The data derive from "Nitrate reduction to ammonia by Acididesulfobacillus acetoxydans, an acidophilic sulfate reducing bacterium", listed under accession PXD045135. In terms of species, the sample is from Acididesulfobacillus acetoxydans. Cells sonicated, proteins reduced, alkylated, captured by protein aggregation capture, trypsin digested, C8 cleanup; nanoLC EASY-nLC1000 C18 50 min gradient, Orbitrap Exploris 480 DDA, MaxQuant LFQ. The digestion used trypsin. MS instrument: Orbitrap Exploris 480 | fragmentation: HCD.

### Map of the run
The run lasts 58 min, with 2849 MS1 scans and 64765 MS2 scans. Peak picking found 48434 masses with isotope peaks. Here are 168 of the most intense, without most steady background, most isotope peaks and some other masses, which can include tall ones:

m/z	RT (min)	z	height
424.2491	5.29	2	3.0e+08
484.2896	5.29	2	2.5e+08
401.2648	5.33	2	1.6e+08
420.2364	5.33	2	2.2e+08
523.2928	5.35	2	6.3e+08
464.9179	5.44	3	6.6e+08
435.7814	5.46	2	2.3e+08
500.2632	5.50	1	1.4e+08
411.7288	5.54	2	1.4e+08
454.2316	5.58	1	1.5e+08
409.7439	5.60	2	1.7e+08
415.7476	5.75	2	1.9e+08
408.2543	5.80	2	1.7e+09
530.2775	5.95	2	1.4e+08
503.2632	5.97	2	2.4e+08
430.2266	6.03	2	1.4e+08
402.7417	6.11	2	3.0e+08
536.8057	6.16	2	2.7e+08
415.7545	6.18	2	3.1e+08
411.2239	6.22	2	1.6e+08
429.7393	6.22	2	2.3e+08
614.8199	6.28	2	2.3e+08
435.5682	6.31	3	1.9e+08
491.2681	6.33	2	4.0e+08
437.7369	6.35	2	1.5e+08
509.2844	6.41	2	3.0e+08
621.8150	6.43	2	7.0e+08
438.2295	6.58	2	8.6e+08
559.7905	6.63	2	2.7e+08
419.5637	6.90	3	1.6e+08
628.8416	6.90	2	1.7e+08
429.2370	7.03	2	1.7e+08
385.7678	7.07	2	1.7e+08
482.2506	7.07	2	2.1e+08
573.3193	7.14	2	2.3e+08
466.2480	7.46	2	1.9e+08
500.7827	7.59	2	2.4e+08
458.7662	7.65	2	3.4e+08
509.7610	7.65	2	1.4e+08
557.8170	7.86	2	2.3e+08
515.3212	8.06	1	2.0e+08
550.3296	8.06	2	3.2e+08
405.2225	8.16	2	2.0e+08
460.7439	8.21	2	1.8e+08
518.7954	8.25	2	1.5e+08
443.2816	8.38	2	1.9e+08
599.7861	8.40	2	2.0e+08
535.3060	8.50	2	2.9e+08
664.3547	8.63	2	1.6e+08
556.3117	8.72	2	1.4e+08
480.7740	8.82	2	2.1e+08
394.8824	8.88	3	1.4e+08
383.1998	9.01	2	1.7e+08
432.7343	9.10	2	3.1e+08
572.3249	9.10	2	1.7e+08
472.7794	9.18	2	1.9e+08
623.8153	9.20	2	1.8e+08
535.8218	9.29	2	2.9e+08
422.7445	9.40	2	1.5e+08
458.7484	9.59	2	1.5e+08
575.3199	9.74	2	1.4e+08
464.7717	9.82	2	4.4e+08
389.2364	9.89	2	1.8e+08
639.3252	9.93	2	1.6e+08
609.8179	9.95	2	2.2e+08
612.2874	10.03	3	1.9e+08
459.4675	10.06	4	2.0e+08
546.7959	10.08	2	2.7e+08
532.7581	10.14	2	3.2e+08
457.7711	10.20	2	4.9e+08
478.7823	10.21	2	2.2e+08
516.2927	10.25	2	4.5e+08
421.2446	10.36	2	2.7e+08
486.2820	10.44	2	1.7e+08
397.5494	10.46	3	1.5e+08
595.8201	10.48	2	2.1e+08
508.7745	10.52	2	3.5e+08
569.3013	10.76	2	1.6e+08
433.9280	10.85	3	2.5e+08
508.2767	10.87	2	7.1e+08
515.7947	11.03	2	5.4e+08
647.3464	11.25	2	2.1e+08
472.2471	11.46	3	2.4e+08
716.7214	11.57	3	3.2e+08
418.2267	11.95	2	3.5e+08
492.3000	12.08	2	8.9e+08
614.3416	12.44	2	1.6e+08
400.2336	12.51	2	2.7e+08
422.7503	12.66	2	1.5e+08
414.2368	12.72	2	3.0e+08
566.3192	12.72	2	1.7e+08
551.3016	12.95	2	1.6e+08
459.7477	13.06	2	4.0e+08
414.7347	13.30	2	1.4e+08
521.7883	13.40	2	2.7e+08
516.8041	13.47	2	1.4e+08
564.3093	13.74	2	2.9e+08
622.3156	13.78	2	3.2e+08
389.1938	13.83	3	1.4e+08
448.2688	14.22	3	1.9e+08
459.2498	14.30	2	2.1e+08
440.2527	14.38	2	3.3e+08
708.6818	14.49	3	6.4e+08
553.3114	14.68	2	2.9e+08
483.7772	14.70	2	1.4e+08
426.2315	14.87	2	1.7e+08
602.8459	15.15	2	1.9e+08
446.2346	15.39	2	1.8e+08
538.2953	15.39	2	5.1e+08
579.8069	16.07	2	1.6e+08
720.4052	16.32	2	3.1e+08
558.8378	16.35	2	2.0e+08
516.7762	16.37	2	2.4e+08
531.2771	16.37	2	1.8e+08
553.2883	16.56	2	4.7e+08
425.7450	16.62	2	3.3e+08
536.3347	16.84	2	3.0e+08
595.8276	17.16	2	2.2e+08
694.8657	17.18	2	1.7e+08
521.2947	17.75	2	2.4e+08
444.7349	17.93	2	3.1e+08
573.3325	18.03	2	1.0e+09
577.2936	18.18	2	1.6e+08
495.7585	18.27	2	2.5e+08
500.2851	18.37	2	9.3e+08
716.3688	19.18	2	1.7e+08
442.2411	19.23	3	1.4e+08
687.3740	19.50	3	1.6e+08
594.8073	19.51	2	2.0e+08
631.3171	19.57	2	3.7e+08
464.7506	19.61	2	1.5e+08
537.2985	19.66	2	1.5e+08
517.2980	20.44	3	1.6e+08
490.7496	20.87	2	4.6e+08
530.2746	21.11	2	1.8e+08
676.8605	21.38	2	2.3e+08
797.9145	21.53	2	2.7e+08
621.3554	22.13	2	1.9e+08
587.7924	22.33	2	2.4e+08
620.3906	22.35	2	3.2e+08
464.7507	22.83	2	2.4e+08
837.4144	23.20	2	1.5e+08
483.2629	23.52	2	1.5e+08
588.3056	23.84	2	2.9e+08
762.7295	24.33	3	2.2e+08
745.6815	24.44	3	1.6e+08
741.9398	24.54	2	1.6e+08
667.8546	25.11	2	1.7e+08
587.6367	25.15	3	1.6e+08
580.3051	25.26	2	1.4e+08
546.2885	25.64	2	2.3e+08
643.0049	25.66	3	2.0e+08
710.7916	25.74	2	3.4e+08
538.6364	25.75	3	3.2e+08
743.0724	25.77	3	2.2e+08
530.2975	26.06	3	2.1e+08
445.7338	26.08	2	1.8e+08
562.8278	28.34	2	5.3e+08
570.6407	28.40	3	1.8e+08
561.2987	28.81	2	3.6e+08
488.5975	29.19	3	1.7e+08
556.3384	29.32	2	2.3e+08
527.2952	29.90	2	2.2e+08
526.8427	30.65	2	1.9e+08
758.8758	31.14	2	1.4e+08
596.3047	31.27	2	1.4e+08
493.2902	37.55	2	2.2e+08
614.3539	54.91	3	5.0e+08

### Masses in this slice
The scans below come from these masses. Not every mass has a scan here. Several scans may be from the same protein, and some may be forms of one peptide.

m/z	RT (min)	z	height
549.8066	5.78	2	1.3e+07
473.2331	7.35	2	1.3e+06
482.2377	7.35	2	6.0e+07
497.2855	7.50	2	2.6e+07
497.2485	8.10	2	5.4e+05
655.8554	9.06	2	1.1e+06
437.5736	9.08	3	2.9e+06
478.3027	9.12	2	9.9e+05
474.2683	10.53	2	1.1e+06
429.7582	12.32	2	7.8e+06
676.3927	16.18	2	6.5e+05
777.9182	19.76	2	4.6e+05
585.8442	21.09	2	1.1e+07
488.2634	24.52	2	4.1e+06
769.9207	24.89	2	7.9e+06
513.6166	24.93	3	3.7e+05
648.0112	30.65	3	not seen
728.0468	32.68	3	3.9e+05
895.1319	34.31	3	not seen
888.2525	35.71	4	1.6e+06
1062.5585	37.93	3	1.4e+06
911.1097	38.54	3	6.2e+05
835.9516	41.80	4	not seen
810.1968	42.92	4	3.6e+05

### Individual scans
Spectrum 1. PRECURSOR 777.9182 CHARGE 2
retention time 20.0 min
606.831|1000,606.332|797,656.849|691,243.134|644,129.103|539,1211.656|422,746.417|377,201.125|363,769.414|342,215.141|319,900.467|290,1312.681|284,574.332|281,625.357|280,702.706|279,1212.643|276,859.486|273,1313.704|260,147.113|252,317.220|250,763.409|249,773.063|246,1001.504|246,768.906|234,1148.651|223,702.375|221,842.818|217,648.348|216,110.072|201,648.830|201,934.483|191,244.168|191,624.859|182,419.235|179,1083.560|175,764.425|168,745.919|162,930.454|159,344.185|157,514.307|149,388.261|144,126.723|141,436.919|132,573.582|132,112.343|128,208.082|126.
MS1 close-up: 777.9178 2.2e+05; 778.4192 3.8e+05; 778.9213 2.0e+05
Assignments: 147.113: y1 +K | 317.220: y3 +GL | 388.261: y4 +A | 763.409: y7 +EM[Oxidation]V | 900.467: y8 +H | 1001.504: y9 +T | 1211.656: y11 +PL | 606.332: y11(2+) | 1312.681: y12 +T | 656.849: y12(2+) | 243.134: b2 +IE | 344.185: b3 +T | 129.103: y1-18 | 574.332: y11-64(2+) | 624.859: y12-64(2+) | 648.348: y12-17(2+) | 215.141: a2 | 745.919: precursor-64(2+) | 768.906: precursor-18(2+) | 769.414: precursor-17(2+) | 110.072: H immonium | 606.831: y11(2+) iso1 | 625.357: y12-64(2+) iso1
Likeliest peptide: IETPLTHEM[Oxidation]VAGLK
How sure: 0.99

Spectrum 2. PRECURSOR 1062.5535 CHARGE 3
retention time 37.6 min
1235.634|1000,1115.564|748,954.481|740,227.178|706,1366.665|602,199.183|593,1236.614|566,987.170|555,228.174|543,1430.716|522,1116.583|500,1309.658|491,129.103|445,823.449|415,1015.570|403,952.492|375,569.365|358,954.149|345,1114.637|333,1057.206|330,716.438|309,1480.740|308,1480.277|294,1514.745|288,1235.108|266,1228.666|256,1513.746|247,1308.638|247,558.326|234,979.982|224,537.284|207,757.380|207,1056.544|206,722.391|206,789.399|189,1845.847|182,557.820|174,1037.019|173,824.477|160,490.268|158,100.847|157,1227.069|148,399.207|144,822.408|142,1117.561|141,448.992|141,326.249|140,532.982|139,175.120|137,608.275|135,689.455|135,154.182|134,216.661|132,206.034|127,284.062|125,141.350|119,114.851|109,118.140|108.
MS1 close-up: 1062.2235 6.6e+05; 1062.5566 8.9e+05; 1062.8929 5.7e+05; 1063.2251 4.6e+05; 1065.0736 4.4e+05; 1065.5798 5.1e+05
Assignments: 175.120: y1 +R | 537.284: y4 +AQY | 722.391: y6 +GK | 823.449: y7 +T | 952.492: y8 +E | 1115.564: y9 +Y | 1513.746: y13 | 757.380: y13(2+) | 1235.108: y22(2+) | 1308.638: y23(2+) +F | 227.178: b2 +LI | 326.249: b3 +V | 569.365: b5 +KD | 716.438: b6 +F | 1015.570: b9 +PAM | 1114.637: b10 +V | 557.820: b10(2+) | 199.183: a2 | 1056.544: precursor-17(3+) | 399.207: int(PAMV) | 490.268: int(VKDF) | 558.326: b10(2+) iso1 | 1514.745: y13 iso1
Likeliest peptide: LIVKDFPAMVIIDSEGNNLYETGKAQYR isolated at M+1
How sure: 0.50
Alternative assignments: LIVKDFPAMVIIDSEGN[Deamidated]NLYETGKAQYR [0.10]; LIVKDFPAMVIIDSEGNN[Deamidated]LYETGKAQYR [0.10]

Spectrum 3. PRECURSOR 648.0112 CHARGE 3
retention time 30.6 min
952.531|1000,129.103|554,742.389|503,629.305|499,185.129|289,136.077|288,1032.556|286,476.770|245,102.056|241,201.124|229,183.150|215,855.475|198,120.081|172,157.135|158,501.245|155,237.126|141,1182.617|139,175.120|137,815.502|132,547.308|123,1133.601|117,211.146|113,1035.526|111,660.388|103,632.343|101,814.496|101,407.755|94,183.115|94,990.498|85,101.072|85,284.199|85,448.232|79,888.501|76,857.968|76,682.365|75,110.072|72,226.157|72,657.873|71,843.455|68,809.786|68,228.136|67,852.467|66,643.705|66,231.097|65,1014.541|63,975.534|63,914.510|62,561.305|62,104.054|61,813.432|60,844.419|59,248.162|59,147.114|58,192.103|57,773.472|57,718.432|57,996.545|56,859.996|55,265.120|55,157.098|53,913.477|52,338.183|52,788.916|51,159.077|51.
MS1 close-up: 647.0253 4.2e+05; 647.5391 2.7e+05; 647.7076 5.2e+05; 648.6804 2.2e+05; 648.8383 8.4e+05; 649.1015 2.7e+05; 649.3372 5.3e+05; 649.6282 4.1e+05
Assignments: 175.120: y1 +R | 338.183: y2 +Y | 501.245: y3 +Y | 629.305: y4 +Q | 742.389: y5 +I | 855.475: y6 +L | 952.531: y7 +P | 476.770: y7(2+) | 1182.617: y9 +TE | 185.129: b2 +LA | 284.199: b3 +V | 561.305: b5 +YN | 632.343: b6 +A | 990.498: b9 +QTE | 682.365: y11-18(2+) | 844.419: b8-17 | 157.135: a2 | 183.150: int(PL-28) | 211.146: int(PL) | 231.097: int(TE) | 101.072: Q immonium | 102.056: E immonium | 136.077: Y immonium
Likeliest peptide: LAVYNAQTEPLIQYYR
How sure: 0.99
Further peaks fit a co-eluting peptide: YTGSDLLVAMAR, 2+, precursor 648.84. Ions: 265.120: b2 | 448.232: y4 | 660.388: y6 | 773.472: y7 | 888.501: y8 | 975.534: y9 | 1032.556: y10 | 1133.601: y11

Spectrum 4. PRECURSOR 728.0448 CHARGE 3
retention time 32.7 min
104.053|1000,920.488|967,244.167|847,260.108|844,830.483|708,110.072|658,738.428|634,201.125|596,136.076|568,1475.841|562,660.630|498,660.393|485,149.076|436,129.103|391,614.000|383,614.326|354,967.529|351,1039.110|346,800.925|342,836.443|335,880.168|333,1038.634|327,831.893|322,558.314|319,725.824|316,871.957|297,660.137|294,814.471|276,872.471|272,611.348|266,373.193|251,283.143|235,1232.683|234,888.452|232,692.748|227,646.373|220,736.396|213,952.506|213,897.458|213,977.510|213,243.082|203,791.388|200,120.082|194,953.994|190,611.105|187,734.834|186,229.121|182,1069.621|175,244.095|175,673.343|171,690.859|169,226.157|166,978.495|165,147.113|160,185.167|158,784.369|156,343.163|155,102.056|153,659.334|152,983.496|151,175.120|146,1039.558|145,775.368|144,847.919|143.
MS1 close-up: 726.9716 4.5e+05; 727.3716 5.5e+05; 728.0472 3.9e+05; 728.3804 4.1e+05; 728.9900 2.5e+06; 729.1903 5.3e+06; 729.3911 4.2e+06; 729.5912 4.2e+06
Assignments: 175.120: y1 +R | 558.314: y10(2+) | 736.396: y13(2+) +QID | 800.925: y14(2+) +E | 836.443: y15(2+) +A | 871.957: y16(2+) +A | 920.488: y17(2+) +P | 977.510: y18(2+) +N | 229.121: b2 +DI | 343.163: b3 +N | 201.125: a2 | 102.056: E immonium
Likeliest peptide: DINPAAEQIDGLVREETVGR
How sure: 0.90

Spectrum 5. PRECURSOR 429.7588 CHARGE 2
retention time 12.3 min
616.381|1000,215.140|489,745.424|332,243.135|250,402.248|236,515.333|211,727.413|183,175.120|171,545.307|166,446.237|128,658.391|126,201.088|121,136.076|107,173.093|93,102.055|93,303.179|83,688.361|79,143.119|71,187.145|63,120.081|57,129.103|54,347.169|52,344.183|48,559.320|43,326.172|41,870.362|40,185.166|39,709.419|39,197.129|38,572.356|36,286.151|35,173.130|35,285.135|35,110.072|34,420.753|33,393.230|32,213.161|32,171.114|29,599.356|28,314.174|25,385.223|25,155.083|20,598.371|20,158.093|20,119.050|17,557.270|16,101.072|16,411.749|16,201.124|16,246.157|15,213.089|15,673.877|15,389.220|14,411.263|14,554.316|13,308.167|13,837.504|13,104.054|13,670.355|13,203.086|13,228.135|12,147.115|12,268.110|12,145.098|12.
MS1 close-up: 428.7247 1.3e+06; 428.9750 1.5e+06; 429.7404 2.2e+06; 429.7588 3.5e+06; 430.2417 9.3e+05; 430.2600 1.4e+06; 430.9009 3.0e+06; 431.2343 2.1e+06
Assignments: 175.120: y1 +R | 303.179: y2 +Q | 402.248: y3 +V | 515.333: y4 +L | 616.381: y5 +T | 745.424: y6 +E | 243.135: b2 +LE | 344.183: b3 +T | 158.093: y1-17 | 286.151: y2-17 | 385.223: y3-17 | 598.371: y5-18 | 599.356: y5-17 | 727.413: y6-18 | 326.172: b3-18 | 215.140: a2 | 420.753: precursor-18(2+) | 185.166: int(LV-28) | 213.161: int(LV) | 228.135: int(VQ) | 101.072: Q immonium | 102.055: E immonium
Likeliest peptide: LETLVQR
How sure: 0.99

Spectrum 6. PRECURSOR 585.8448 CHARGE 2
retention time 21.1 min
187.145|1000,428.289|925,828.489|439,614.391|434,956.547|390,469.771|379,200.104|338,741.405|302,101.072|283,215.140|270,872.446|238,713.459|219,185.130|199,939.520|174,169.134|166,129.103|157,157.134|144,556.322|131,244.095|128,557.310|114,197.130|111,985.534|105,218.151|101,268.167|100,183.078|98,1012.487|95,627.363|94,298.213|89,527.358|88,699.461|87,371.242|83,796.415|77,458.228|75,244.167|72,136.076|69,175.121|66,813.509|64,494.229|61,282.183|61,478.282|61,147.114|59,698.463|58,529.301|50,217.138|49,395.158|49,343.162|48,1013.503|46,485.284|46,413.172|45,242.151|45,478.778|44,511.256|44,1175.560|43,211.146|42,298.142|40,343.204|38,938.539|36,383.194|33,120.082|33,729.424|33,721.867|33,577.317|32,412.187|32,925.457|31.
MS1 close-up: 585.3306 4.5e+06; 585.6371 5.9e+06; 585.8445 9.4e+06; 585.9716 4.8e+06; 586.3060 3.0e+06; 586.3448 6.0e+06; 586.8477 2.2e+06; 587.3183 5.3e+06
Assignments: 147.114: y1 +K | 218.151: y2 +A | 428.289: y4 +PL | 527.358: y5 +V | 614.391: y6 +S | 713.459: y7 +V | 828.489: y8 +D | 956.547: y9 +Q | 478.778: y9(2+) | 215.140: b2 +TL | 343.204: b3 +Q | 458.228: b4 +D | 129.103: y1-18 | 938.539: y9-18 | 939.520: y9-17 | 469.771: y9-18(2+) | 197.130: b2-18 | 187.145: a2 | 211.146: int(PL) | 242.151: int(LQ) | 244.095: int(QD) | 282.183: int(PLA) | 343.162: int(QDV) | 101.072: Q immonium
Likeliest peptide: TLQDVSVPLAK
How sure: 0.99
Further peaks fit a co-eluting peptide: ALLMNAANPVR, 2+, precursor 585.33. Ions: 175.121: y1 | 185.130: b2 | 298.213: b3 | 371.242: y3 | 485.284: y4 | 556.322: y5 | 627.363: y6 | 741.405: y7 | 872.446: y8 | 985.534: y9

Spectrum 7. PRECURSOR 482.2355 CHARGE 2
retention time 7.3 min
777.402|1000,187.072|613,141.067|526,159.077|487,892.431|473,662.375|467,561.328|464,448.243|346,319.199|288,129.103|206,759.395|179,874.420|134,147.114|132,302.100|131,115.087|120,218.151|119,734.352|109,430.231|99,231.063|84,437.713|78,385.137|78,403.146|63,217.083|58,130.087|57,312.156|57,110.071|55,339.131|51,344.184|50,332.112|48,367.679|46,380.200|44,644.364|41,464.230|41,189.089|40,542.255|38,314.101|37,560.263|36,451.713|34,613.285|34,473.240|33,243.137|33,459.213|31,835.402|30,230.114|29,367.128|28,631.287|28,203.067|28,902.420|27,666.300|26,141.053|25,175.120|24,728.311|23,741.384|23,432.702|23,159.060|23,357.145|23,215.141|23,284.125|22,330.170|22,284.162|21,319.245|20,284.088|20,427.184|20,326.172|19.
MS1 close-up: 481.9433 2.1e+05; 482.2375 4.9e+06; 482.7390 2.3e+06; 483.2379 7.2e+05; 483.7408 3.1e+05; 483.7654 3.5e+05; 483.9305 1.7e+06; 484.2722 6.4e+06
Assignments: 147.114: y1 +K | 218.151: y2 +A | 319.199: y3 +T | 448.243: y4 +E | 561.328: y5 +L | 662.375: y6 +T | 777.402: y7 +D | 892.431: y8 +D | 187.072: b2 +AD | 302.100: b3 +D | 403.146: b4 +T | 129.103: y1-18 | 130.087: y1-17 | 430.231: y4-18 | 644.364: y6-18 | 759.395: y7-18 | 380.200: y7-18(2+) | 874.420: y8-18 | 437.713: y8-18(2+) | 284.088: b3-18 | 385.137: b4-18 | 728.311: b7-18 | 159.077: a2 | 189.089: int(DT-28) | 203.067: int(DD-28) | 215.141: int(TL) | 217.083: int(DT) | 231.063: int(DD) | 243.137: int(LE) | 312.156: int(DTL-18) | 314.101: int(DDT-18) | 326.172: int(TLE-18) | 330.170: int(DTL) | 332.112: int(DDT) | 344.184: int(TLE) | 459.213: int(DTLE)
Likeliest peptide: ADDTLETAK
How sure: 0.99

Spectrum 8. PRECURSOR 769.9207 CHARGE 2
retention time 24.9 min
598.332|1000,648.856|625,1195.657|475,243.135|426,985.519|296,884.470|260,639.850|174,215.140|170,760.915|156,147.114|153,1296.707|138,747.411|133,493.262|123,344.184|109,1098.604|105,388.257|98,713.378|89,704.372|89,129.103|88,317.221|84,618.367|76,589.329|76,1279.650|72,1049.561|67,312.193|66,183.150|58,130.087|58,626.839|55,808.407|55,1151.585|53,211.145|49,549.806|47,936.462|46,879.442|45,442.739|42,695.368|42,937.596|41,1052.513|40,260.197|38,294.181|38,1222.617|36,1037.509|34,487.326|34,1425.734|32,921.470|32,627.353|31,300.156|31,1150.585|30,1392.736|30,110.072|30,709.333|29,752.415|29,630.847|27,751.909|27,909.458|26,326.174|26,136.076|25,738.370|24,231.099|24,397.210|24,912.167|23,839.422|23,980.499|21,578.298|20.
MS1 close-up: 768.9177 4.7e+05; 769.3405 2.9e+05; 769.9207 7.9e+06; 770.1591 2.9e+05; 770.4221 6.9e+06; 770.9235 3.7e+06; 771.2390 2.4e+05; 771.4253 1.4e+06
Against scan 1, the neutral mass is about 15.99 Da lighter. Recurring here: scan 1's b2, b3, y1, y3 and y4. Moved by the same mass, divided by the ion's charge: scan 1's y7 to 747.411, y8 to 884.470, y9 to 985.519, y11 to 1195.657, y11(2+) to 598.332.
Assignments: 147.114: y1 +K | 260.197: y2 +L | 317.221: y3 +G | 388.257: y4 +A | 487.326: y5 +V | 618.367: y6 +M | 747.411: y7 +E | 884.470: y8 +H | 442.739: y8(2+) | 985.519: y9 +T | 493.262: y9(2+) | 1098.604: y10 +L | 549.806: y10(2+) | 1195.657: y11 +P | 598.332: y11(2+) | 1296.707: y12 +T | 648.856: y12(2+) | 713.378: y13(2+) +E | 243.135: b2 +IE | 344.184: b3 +T | 921.470: b8 | 1052.513: b9 +M | 1151.585: b10 +V | 1222.617: b11 +A | 1279.650: b12 +G | 1392.736: b13 +L | 129.103: y1-18 | 130.087: y1-17 | 589.329: y11-18(2+) | 639.850: y12-18(2+) | 704.372: y13-18(2+) | 326.174: b3-18 | 215.140: a2 | 760.915: precursor-18(2+) | 183.150: int(PL-28) | 211.145: int(PL) | 231.099: int(ET) | 294.181: int(TPL-18) | 312.193: int(TPL) | 578.298: int(PLTHE) | 709.333: int(PLTHEM) | 110.072: H immonium
Likeliest peptide: IETPLTHEMVAGLK
How sure: 0.99

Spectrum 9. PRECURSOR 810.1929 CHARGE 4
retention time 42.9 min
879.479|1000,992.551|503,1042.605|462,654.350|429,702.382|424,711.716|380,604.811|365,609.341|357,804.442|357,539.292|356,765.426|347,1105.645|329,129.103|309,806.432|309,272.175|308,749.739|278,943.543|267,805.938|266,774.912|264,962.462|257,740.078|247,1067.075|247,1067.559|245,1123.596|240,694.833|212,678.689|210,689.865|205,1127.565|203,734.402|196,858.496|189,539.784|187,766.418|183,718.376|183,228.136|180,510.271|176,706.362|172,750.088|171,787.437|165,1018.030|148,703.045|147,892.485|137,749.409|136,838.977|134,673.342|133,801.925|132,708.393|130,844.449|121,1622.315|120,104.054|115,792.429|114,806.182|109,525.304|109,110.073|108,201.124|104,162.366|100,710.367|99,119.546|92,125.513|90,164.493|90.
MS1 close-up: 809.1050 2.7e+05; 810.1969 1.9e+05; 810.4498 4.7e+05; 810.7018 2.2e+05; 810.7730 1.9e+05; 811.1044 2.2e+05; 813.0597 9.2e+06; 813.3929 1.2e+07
Assignments: 510.271: y4 | 609.341: y5 +V | 708.393: y6 +V | 765.426: y7 +G | 879.479: y8 +N | 992.551: y9 +I | 1105.645: y10 +L | 539.292: b9(2+) | 604.811: b10(2+) +M | 654.350: b11(2+) +V | 689.865: b12(2+) +A | 718.376: b13(2+) +G | 774.912: b14(2+) +L | 838.977: b15(2+) +K | 678.689: b19(3+) | 1067.075: b20(2+) +V | 711.716: b20(3+) | 1123.596: b21(2+) +L | 749.409: b21(3+) | 766.418: b14-17(2+) | 805.938: precursor-17(4+) | 228.136: int(IN) | 104.054: M immonium | 110.073: H immonium | 749.739: b21(3+) iso1 | 806.182: precursor-17(4+) iso1 | 806.432: precursor-17(4+) iso2
Likeliest peptide: RIETPLTHEMVAGLKAGDNVLINGVVYTAR
How sure: 0.99

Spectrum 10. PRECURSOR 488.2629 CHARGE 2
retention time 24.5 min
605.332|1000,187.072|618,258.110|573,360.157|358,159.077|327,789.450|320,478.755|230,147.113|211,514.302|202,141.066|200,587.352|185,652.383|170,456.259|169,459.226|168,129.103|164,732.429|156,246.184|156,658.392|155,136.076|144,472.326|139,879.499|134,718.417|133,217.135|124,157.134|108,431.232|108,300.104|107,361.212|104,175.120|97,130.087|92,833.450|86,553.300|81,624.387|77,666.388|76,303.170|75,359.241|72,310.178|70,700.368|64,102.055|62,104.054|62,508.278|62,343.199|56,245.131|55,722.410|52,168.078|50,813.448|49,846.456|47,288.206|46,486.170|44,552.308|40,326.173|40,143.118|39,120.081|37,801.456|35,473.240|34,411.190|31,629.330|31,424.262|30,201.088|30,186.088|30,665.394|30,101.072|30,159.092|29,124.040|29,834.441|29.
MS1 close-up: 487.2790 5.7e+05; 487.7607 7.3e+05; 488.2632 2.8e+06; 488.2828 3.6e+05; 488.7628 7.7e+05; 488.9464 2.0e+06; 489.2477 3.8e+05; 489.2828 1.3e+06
Assignments: 147.113: y1 +K | 246.184: y2 +V | 361.212: y3 +D | 508.278: y4 +F | 605.332: y5 +P | 303.170: y5(2+) | 718.417: y6 +L | 789.450: y7 +A | 187.072: b2 +GE | 258.110: b3 +A | 129.103: y1-18 | 130.087: y1-17 | 343.199: y3-18 | 159.077: a2 | 201.088: int(EA) | 217.135: int(PF-28) | 245.131: int(PF) | 360.157: int(PFD) | 459.226: int(PFDV) | 473.240: int(LPFD) | 102.055: E immonium | 120.081: F immonium
Likeliest peptide: GEALPFDVK
How sure: 0.99
Further peaks fit a co-eluting peptide: RGEIPVLADPELR, 3+, precursor 488.95. Ions: 175.120: y1 | 288.206: y2 | 456.259: b4 | 514.302: y4 | 629.330: y5 | 652.383: b6 | 700.368: y6 | 813.448: y7

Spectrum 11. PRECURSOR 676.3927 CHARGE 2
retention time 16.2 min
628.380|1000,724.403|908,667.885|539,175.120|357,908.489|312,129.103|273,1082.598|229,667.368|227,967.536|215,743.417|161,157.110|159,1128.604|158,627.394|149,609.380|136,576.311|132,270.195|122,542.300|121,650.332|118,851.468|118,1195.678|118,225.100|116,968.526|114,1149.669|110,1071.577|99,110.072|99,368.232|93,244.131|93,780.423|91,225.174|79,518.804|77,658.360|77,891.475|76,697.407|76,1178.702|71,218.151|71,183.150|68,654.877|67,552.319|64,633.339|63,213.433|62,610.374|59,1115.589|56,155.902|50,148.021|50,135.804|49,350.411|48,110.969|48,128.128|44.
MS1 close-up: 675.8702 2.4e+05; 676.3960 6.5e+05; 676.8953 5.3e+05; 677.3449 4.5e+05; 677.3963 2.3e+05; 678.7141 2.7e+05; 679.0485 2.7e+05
Assignments: 175.120: y1 +R | 628.380: y6 | 743.417: y7 +D | 1082.598: y10 +PIE | 1195.678: y11 +I | 270.195: b2 +RI | 609.380: b5 +PIE | 724.403: b6 +D | 967.536: b9 +TAA | 157.110: y1-18 | 368.232: y3-17 | 610.374: y6-18 | 968.526: y9-17 | 667.885: precursor-17(2+) | 244.131: int(TAA)
Likeliest peptide: RIPIEDTAAPIR
How sure: 0.99

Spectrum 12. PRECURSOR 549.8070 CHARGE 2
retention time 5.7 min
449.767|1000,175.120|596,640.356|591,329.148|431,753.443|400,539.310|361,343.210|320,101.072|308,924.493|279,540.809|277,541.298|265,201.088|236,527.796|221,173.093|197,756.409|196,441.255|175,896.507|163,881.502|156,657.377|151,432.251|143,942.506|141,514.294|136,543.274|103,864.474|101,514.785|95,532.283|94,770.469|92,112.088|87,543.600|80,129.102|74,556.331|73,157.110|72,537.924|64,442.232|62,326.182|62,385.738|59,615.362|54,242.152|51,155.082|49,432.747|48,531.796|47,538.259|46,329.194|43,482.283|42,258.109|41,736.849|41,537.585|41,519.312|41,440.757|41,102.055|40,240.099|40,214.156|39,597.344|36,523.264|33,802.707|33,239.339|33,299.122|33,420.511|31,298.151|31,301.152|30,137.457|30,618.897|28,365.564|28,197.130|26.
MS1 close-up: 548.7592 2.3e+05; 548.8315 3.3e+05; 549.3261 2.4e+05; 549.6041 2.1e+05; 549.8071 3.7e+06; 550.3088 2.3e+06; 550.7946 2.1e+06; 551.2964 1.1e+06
Assignments: 175.120: y1 +R | 343.210: y3 +PA | 556.331: y5 +GR | 657.377: y6 +T | 329.194: y6(2+) | 770.469: y7 +L | 385.738: y7(2+) | 449.767: y8(2+) +Q | 514.294: y9(2+) +E | 201.088: b2 +AE | 329.148: b3 +Q | 442.232: b4 +L | 543.274: b5 +T | 756.409: b7 +GR | 924.493: b9 +PA | 157.110: y1-18 | 326.182: y3-17 | 482.283: y4-17 | 539.310: y5-17 | 640.356: y6-17 | 753.443: y7-17 | 881.502: y8-17 | 440.757: y8-18(2+) | 441.255: y8-17(2+) | 173.093: a2 | 301.152: a3 | 540.809: precursor-18(2+) | 541.298: precursor-17(2+) | 214.156: int(QL-28) | 240.099: int(EQ-18) | 242.152: int(QL) | 258.109: int(EQ) | 101.072: Q immonium | 102.055: E immonium | 112.088: R-17 immonium
Likeliest peptide: AEQLTGRPAR
How sure: 0.99

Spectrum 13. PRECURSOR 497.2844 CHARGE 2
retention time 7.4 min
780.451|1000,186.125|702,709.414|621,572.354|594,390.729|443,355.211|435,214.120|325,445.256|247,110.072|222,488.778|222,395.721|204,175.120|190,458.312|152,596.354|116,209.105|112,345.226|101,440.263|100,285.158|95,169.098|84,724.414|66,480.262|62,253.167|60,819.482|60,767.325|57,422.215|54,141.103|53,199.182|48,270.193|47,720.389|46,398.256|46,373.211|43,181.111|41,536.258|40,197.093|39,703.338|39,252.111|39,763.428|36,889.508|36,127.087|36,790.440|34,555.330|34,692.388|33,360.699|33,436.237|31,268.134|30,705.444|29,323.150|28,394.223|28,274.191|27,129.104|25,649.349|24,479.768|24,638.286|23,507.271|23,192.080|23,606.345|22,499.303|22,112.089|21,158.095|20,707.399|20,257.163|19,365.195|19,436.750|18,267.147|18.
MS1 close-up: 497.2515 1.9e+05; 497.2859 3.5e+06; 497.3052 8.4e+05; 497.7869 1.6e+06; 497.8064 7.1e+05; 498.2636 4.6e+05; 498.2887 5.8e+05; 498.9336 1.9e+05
Assignments: 175.120: y1 +R | 274.191: y2 +V | 345.226: y3 +A | 458.312: y4 +I | 572.354: y5 +N | 709.414: y6 +H | 355.211: y6(2+) | 780.451: y7 +A | 390.729: y7(2+) | 440.263: y8(2+) +V | 214.120: b2 +NV | 285.158: b3 +A | 422.215: b4 +H | 536.258: b5 +N | 649.349: b6 +I | 720.389: b7 +A | 360.699: b7(2+) | 158.095: y1-17 | 555.330: y5-17 | 692.388: y6-17 | 763.428: y7-17 | 197.093: b2-17 | 267.147: b3-18 | 268.134: b3-17 | 186.125: a2 | 257.163: a3 | 394.223: a4 | 488.778: precursor-17(2+) | 181.111: int(AH-28) | 209.105: int(AH) | 252.111: int(HN) | 323.150: int(AHN) | 365.195: int(HNI) | 110.072: H immonium | 112.089: R-17 immonium
Likeliest peptide: NVAHNIAVR
How sure: 0.99
Further peaks fit a co-eluting peptide: LRQPPLNR, 2+, precursor 497.30. Ions: 270.193: b2 | 398.256: b3 | 499.303: y4 | 596.354: y5 | 705.444: b6 | 724.414: y6

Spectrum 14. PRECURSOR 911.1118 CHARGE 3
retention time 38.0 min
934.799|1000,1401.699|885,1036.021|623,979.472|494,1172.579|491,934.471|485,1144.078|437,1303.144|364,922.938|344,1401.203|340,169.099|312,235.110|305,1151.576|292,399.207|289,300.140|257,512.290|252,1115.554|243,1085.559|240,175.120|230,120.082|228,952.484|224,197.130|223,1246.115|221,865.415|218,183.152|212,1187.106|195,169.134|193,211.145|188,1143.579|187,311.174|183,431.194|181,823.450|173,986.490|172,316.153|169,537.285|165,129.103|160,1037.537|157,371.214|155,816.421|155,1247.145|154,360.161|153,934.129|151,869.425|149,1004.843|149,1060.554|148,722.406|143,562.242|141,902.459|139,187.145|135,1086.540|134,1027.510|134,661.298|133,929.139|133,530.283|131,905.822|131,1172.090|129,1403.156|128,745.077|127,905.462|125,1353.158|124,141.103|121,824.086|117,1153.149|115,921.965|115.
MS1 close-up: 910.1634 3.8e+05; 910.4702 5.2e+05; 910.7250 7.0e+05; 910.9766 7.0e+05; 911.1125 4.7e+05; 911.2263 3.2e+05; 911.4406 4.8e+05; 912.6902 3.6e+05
Assignments: 175.120: y1 +R | 537.285: y4 +AQY | 722.406: y6 +GK | 823.450: y7 +T | 952.484: y8 +E | 1115.554: y9 +Y | 865.415: y15(2+) | 922.938: y16(2+) +D | 979.472: y17(2+) +I | 1036.021: y18(2+) +I | 1085.559: y19(2+) +V | 360.161: b3 +DFP | 431.194: b4 +A | 562.242: b5 +M | 661.298: b6 +V | 934.471: y8-18 | 1027.510: y18-17(2+) | 235.110: a2 | 300.140: int(PAM) | 316.153: int(IDS) | 399.207: int(PAMV) | 120.082: F immonium
Likeliest peptide: DFPAMVIIDSEGNNLYETGKAQYR
How sure: 0.99

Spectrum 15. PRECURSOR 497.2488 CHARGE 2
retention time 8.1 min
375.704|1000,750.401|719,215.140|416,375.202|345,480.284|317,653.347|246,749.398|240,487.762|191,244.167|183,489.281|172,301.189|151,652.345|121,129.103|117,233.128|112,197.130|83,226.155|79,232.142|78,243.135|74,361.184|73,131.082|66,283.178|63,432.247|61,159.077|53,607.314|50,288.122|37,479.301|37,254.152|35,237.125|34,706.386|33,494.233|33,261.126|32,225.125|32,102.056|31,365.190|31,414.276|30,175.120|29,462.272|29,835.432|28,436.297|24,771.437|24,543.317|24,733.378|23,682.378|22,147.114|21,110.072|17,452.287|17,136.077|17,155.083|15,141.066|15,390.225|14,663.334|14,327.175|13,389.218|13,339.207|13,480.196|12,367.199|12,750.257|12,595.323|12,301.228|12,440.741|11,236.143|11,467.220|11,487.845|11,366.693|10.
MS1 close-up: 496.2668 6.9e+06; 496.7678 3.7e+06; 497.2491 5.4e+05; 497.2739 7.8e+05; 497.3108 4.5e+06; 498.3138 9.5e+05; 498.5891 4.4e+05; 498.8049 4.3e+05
Assignments: 147.114: y1 +K | 365.190: y3 +AM[Oxidation] | 494.233: y4 +E | 607.314: y5 +I | 706.386: y6 +V | 835.432: y7 +E | 159.077: b2 +SA | 288.122: b3 +E | 129.103: y1-18 | 301.189: y3-64 | 543.317: y5-64 | 141.066: b2-18 | 131.082: a2 | 102.056: E immonium
Likeliest peptide: SAEVIEAM[Oxidation]K
How sure: 0.90
Further peaks fit a co-eluting peptide: ELPYKEGR, 2+, precursor 496.27. Ions: 175.120: y1 | 232.142: y2 | 243.135: b2 | 361.184: y3 | 489.281: y4 | 652.345: y5 | 749.398: y6

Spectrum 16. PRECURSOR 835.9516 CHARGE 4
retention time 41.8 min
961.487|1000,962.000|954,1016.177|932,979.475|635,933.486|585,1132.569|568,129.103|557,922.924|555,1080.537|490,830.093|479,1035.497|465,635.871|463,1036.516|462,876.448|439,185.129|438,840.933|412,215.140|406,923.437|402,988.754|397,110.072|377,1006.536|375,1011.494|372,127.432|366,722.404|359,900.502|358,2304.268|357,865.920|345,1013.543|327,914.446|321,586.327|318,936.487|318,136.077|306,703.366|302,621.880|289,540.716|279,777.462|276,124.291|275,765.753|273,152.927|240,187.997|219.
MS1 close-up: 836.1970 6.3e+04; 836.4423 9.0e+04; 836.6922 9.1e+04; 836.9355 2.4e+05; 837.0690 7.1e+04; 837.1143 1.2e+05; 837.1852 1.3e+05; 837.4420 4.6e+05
Compared with scan 14, the neutral mass is about 609.46 Da heavier. The peaks in common include scan 14's y6, y16(2+) and y17(2+).
Assignments: 722.404: y6 | 922.924: y16(2+) | 979.475: y17(2+) +I | 586.327: b10(2+) | 635.871: b11(2+) +V | 136.077: Y immonium
Likeliest peptide: RLIVKDFPAMVIIDSEGNNLYETGKAQYR
How sure: 0.60

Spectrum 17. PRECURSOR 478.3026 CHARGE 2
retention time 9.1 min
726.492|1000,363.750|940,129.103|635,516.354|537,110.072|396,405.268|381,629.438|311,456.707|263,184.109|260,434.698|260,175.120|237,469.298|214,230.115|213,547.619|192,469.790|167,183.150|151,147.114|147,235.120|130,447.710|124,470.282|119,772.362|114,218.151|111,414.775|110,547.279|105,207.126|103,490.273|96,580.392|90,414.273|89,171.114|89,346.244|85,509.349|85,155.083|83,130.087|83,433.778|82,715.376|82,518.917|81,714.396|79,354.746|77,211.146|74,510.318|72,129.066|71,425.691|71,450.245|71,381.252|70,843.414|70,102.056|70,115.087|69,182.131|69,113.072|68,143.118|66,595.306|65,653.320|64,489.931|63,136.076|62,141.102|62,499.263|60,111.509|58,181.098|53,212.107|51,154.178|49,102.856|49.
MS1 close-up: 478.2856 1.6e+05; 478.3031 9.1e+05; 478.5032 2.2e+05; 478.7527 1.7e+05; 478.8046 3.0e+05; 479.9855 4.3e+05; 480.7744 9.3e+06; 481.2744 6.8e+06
Assignments: 147.114: y1 +K | 218.151: y2 +A | 346.244: y3 +K | 516.354: y5 +GL | 629.438: y6 +L | 726.492: y7 +P | 363.750: y7(2+) | 414.273: y8(2+) +T | 129.066: b2 +AG | 230.115: b3 +T | 129.103: y1-18 | 130.087: y1-17 | 405.268: y8-18(2+) | 433.778: y9-18(2+) | 212.107: b3-18 | 469.298: precursor-18(2+) | 469.790: precursor-17(2+) | 143.118: int(LG-28) | 171.114: int(LG) | 183.150: int(PL-28) | 211.146: int(PL) | 381.252: int(PLGL) | 509.349: int(PLGLK)
Likeliest peptide: AGTPLGLKAK
How sure: 0.99

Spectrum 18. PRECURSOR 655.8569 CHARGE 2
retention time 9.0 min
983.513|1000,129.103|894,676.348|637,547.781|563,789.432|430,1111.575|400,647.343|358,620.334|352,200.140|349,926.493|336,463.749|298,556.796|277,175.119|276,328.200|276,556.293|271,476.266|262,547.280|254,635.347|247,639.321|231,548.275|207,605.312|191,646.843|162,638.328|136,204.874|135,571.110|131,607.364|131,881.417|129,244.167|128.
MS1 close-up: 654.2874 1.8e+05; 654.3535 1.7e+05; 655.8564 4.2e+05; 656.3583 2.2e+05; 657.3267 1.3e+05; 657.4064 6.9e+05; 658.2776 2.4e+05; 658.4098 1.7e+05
Assignments: 175.119: y1 +R | 476.266: y4 +VMA | 605.312: y5 +E | 676.348: y6 +A | 789.432: y7 +L | 926.493: y8 +H | 463.749: y8(2+) | 983.513: y9 +G | 1111.575: y10 +Q | 556.293: y10(2+) | 620.334: y11(2+) +K | 200.140: b2 +AK | 328.200: b3 +Q | 547.280: y10-18(2+) | 547.781: y10-17(2+) | 646.843: precursor-18(2+) | 647.343: precursor-17(2+) | 556.796: y10(2+) iso1
Likeliest peptide: AKQGHLAEVMAR
How sure: 0.99

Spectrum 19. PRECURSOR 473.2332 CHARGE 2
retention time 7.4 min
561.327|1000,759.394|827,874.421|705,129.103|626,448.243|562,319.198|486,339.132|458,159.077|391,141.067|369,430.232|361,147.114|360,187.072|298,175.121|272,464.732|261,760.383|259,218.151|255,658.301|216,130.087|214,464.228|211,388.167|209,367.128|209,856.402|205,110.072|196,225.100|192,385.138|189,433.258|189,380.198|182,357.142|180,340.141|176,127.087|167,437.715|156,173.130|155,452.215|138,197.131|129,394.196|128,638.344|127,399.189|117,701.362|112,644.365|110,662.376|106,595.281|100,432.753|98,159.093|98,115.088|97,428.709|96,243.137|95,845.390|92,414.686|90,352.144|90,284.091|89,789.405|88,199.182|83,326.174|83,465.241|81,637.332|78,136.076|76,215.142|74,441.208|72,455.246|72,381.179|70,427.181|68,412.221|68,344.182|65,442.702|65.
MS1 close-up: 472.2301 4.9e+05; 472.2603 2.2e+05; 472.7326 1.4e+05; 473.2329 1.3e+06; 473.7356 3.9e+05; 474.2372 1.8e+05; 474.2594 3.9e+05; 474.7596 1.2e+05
Compared with scan 7, this peptide measures about 18.00 Da lighter. Recurring here: scan 7's b2, y1, y2, y3, y4, y5 and y6. Shifted by that mass: scan 7's b3 to 284.091, b4 to 385.138, y7 to 759.394, y8 to 874.421.
Assignments: 147.114: y1 +K | 218.151: y2 +A | 319.198: y3 +T | 448.243: y4 +E | 561.327: y5 +L | 662.376: y6 +T | 759.394: y7 +D[Dehydrated] | 380.198: y7(2+) | 874.421: y8 +D | 437.715: y8(2+) | 187.072: b2 +AD | 284.091: b3 +D[Dehydrated] | 385.138: b4 +T | 129.103: y1-18 | 130.087: y1-17 | 430.232: y4-18 | 644.365: y6-18 | 856.402: y8-18 | 428.709: y8-18(2+) | 367.128: b4-18 | 159.077: a2 | 357.142: a4 | 464.228: precursor-18(2+) | 197.131: int(TL-18) | 215.142: int(TL) | 243.137: int(LE) | 326.174: int(TLE-18) | 344.182: int(TLE) | 427.181: int(DD[Dehydrated]TL)
Likeliest peptide: ADD[Dehydrated]TLETAK
How sure: 0.80
Alternative assignments: ADDT[Dehydrated]LETAK [0.10]

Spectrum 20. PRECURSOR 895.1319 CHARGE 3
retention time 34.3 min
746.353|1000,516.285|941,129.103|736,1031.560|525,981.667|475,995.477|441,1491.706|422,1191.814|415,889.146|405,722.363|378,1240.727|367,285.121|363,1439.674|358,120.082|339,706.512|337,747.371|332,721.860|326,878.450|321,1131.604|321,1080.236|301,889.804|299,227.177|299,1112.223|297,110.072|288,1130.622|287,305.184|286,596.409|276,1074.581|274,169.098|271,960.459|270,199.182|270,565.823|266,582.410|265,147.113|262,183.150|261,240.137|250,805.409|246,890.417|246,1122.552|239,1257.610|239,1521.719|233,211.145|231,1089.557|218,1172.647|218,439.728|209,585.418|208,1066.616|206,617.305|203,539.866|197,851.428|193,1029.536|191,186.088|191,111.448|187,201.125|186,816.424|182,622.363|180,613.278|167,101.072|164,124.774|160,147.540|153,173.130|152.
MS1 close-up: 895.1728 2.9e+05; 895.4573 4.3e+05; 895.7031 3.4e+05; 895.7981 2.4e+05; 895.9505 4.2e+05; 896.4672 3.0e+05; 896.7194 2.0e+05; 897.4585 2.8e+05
Assignments: 147.113: y1 +K | 305.184: y3 +TG | 995.477: y9 | 1439.674: y13 | 227.177: b2 +LI | 1031.560: b9 | 516.285: b9(2+) | 1130.622: b10 +V | 565.823: b10(2+) | 622.363: b11(2+) +I | 129.103: y1-18 | 199.182: a2 | 120.082: F immonium
Likeliest peptide: LIVKDFPAM[Oxidation]VIIDSEGNNLYETGK isolated at M+1
How sure: 0.85

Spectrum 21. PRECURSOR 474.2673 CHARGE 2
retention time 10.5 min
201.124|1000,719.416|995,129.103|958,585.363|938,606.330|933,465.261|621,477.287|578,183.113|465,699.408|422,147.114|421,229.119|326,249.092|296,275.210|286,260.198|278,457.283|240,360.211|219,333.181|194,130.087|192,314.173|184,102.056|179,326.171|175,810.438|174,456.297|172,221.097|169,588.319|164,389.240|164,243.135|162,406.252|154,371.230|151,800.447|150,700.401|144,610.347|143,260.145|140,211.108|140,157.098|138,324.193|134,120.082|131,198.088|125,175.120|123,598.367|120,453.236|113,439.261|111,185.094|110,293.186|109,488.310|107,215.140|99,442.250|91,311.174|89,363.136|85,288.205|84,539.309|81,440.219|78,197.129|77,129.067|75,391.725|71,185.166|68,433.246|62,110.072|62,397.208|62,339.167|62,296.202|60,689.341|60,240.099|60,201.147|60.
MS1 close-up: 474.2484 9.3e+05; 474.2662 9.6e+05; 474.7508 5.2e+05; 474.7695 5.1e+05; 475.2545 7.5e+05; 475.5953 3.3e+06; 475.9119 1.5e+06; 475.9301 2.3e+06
Assignments: 147.114: y1 +K | 275.210: y2 +K | 406.252: y3 +M | 477.287: y4 +A | 606.330: y5 +E | 719.416: y6 +I | 360.211: y6(2+) | 229.119: b2 +EV | 129.103: y1-18 | 130.087: y1-17 | 588.319: y5-18 | 211.108: b2-18 | 324.193: b3-18 | 453.236: b4-18 | 102.056: a1 | 201.124: a2 | 465.261: precursor-18(2+) | 215.140: int(IE-28) | 243.135: int(IE) | 260.145: int(MK) | 314.173: int(IEA)
Likeliest peptide: EVIEAMKK
How sure: 0.99

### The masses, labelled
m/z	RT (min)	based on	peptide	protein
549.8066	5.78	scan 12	AEQLTGRPAR	Diguanylate cyclase (GGDEF) domain protein (A0A8S0XA81)
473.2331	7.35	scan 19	ADD[Dehydrated]TLETAK (site uncertain)	adk
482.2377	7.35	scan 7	ADDTLETAK	adk
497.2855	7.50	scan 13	NVAHNIAVR	FAD-dependent pyridine nucleotide-disulfide oxidoreductase (A0A8S0XAV8)
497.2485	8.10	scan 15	SAEVIEAM[Oxidation]K	Fumarate hydratase (A0A8S0W1L4)
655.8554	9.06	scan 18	AKQGHLAEVMAR	FAD-dependent pyridine nucleotide-disulfide oxidoreductase (A0A8S0XAV8)
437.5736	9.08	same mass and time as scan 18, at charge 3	AKQGHLAEVMAR	FAD-dependent pyridine nucleotide-disulfide oxidoreductase (A0A8S0XAV8)
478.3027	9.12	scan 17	AGTPLGLKAK	adk
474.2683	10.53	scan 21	EVIEAMKK	Fumarate hydratase (A0A8S0W1L4)
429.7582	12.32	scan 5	LETLVQR	FAD-dependent pyridine nucleotide-disulfide oxidoreductase (A0A8S0XAV8)
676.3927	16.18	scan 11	RIPIEDTAAPIR	Diguanylate cyclase (GGDEF) domain protein (A0A8S0XA81)
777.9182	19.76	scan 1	IETPLTHEM[Oxidation]VAGLK	Fumarate hydratase (A0A8S0W1L4)
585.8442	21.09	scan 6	TLQDVSVPLAK	FAD-dependent pyridine nucleotide-disulfide oxidoreductase (A0A8S0XAV8)
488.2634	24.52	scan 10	GEALPFDVK	Fumarate hydratase (A0A8S0W1L4)
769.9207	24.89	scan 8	IETPLTHEMVAGLK	Fumarate hydratase (A0A8S0W1L4)
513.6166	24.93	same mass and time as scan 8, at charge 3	IETPLTHEMVAGLK	Fumarate hydratase (A0A8S0W1L4)
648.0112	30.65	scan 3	LAVYNAQTEPLIQYYR	adk
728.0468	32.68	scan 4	DINPAAEQIDGLVREETVGR	Diguanylate cyclase (GGDEF) domain protein (A0A8S0XA81)
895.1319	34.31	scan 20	LIVKDFPAM[Oxidation]VIIDSEGNNLYETGK isolated at M+1	Fumarate hydratase (A0A8S0W1L4)
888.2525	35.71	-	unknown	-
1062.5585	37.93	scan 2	LIVKDFPAMVIIDSEGNNLYETGKAQYR isolated at M+1 (only a guess)	Fumarate hydratase (A0A8S0W1L4), if the peptide is right
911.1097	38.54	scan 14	DFPAMVIIDSEGNNLYETGKAQYR	Fumarate hydratase (A0A8S0W1L4)
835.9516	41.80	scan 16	RLIVKDFPAMVIIDSEGNNLYETGKAQYR (uncertain)	Fumarate hydratase (A0A8S0W1L4), if the peptide is right
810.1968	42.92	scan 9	RIETPLTHEMVAGLKAGDNVLINGVVYTAR	Fumarate hydratase (A0A8S0W1L4)

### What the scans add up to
- Scans 1, 8, 9, 10, 14, 15, 20 and 21: 7 peptides of Fumarate hydratase (DEACI_0124, A0A8S0W1L4). These scans cover residues 6-35, 49-57, 108-117 and 156-183 of its 185 residues. Scans 2 and 16 may belong here too.
- Scans 3, 7, 17 and 19: 3 peptides of Adenylate kinase (adk, A0A8S0WEI5). These scans cover residues 41-50, 161-169 and 172-187 of its 216 residues.
- Scans 4, 11 and 12: 3 peptides of Diguanylate cyclase (GGDEF) domain protein (DEACI_0182, A0A8S0XA81). These scans cover residues 142-161, 268-277 and 328-339 of its 807 residues.
- Scans 5, 6, 13 and 18: 4 peptides of FAD-dependent pyridine nucleotide-disulfide oxidoreductase (DEACI_1029, A0A8S0XAV8). These scans cover residues 51-61, 133-139 and 299-319 of its 389 residues.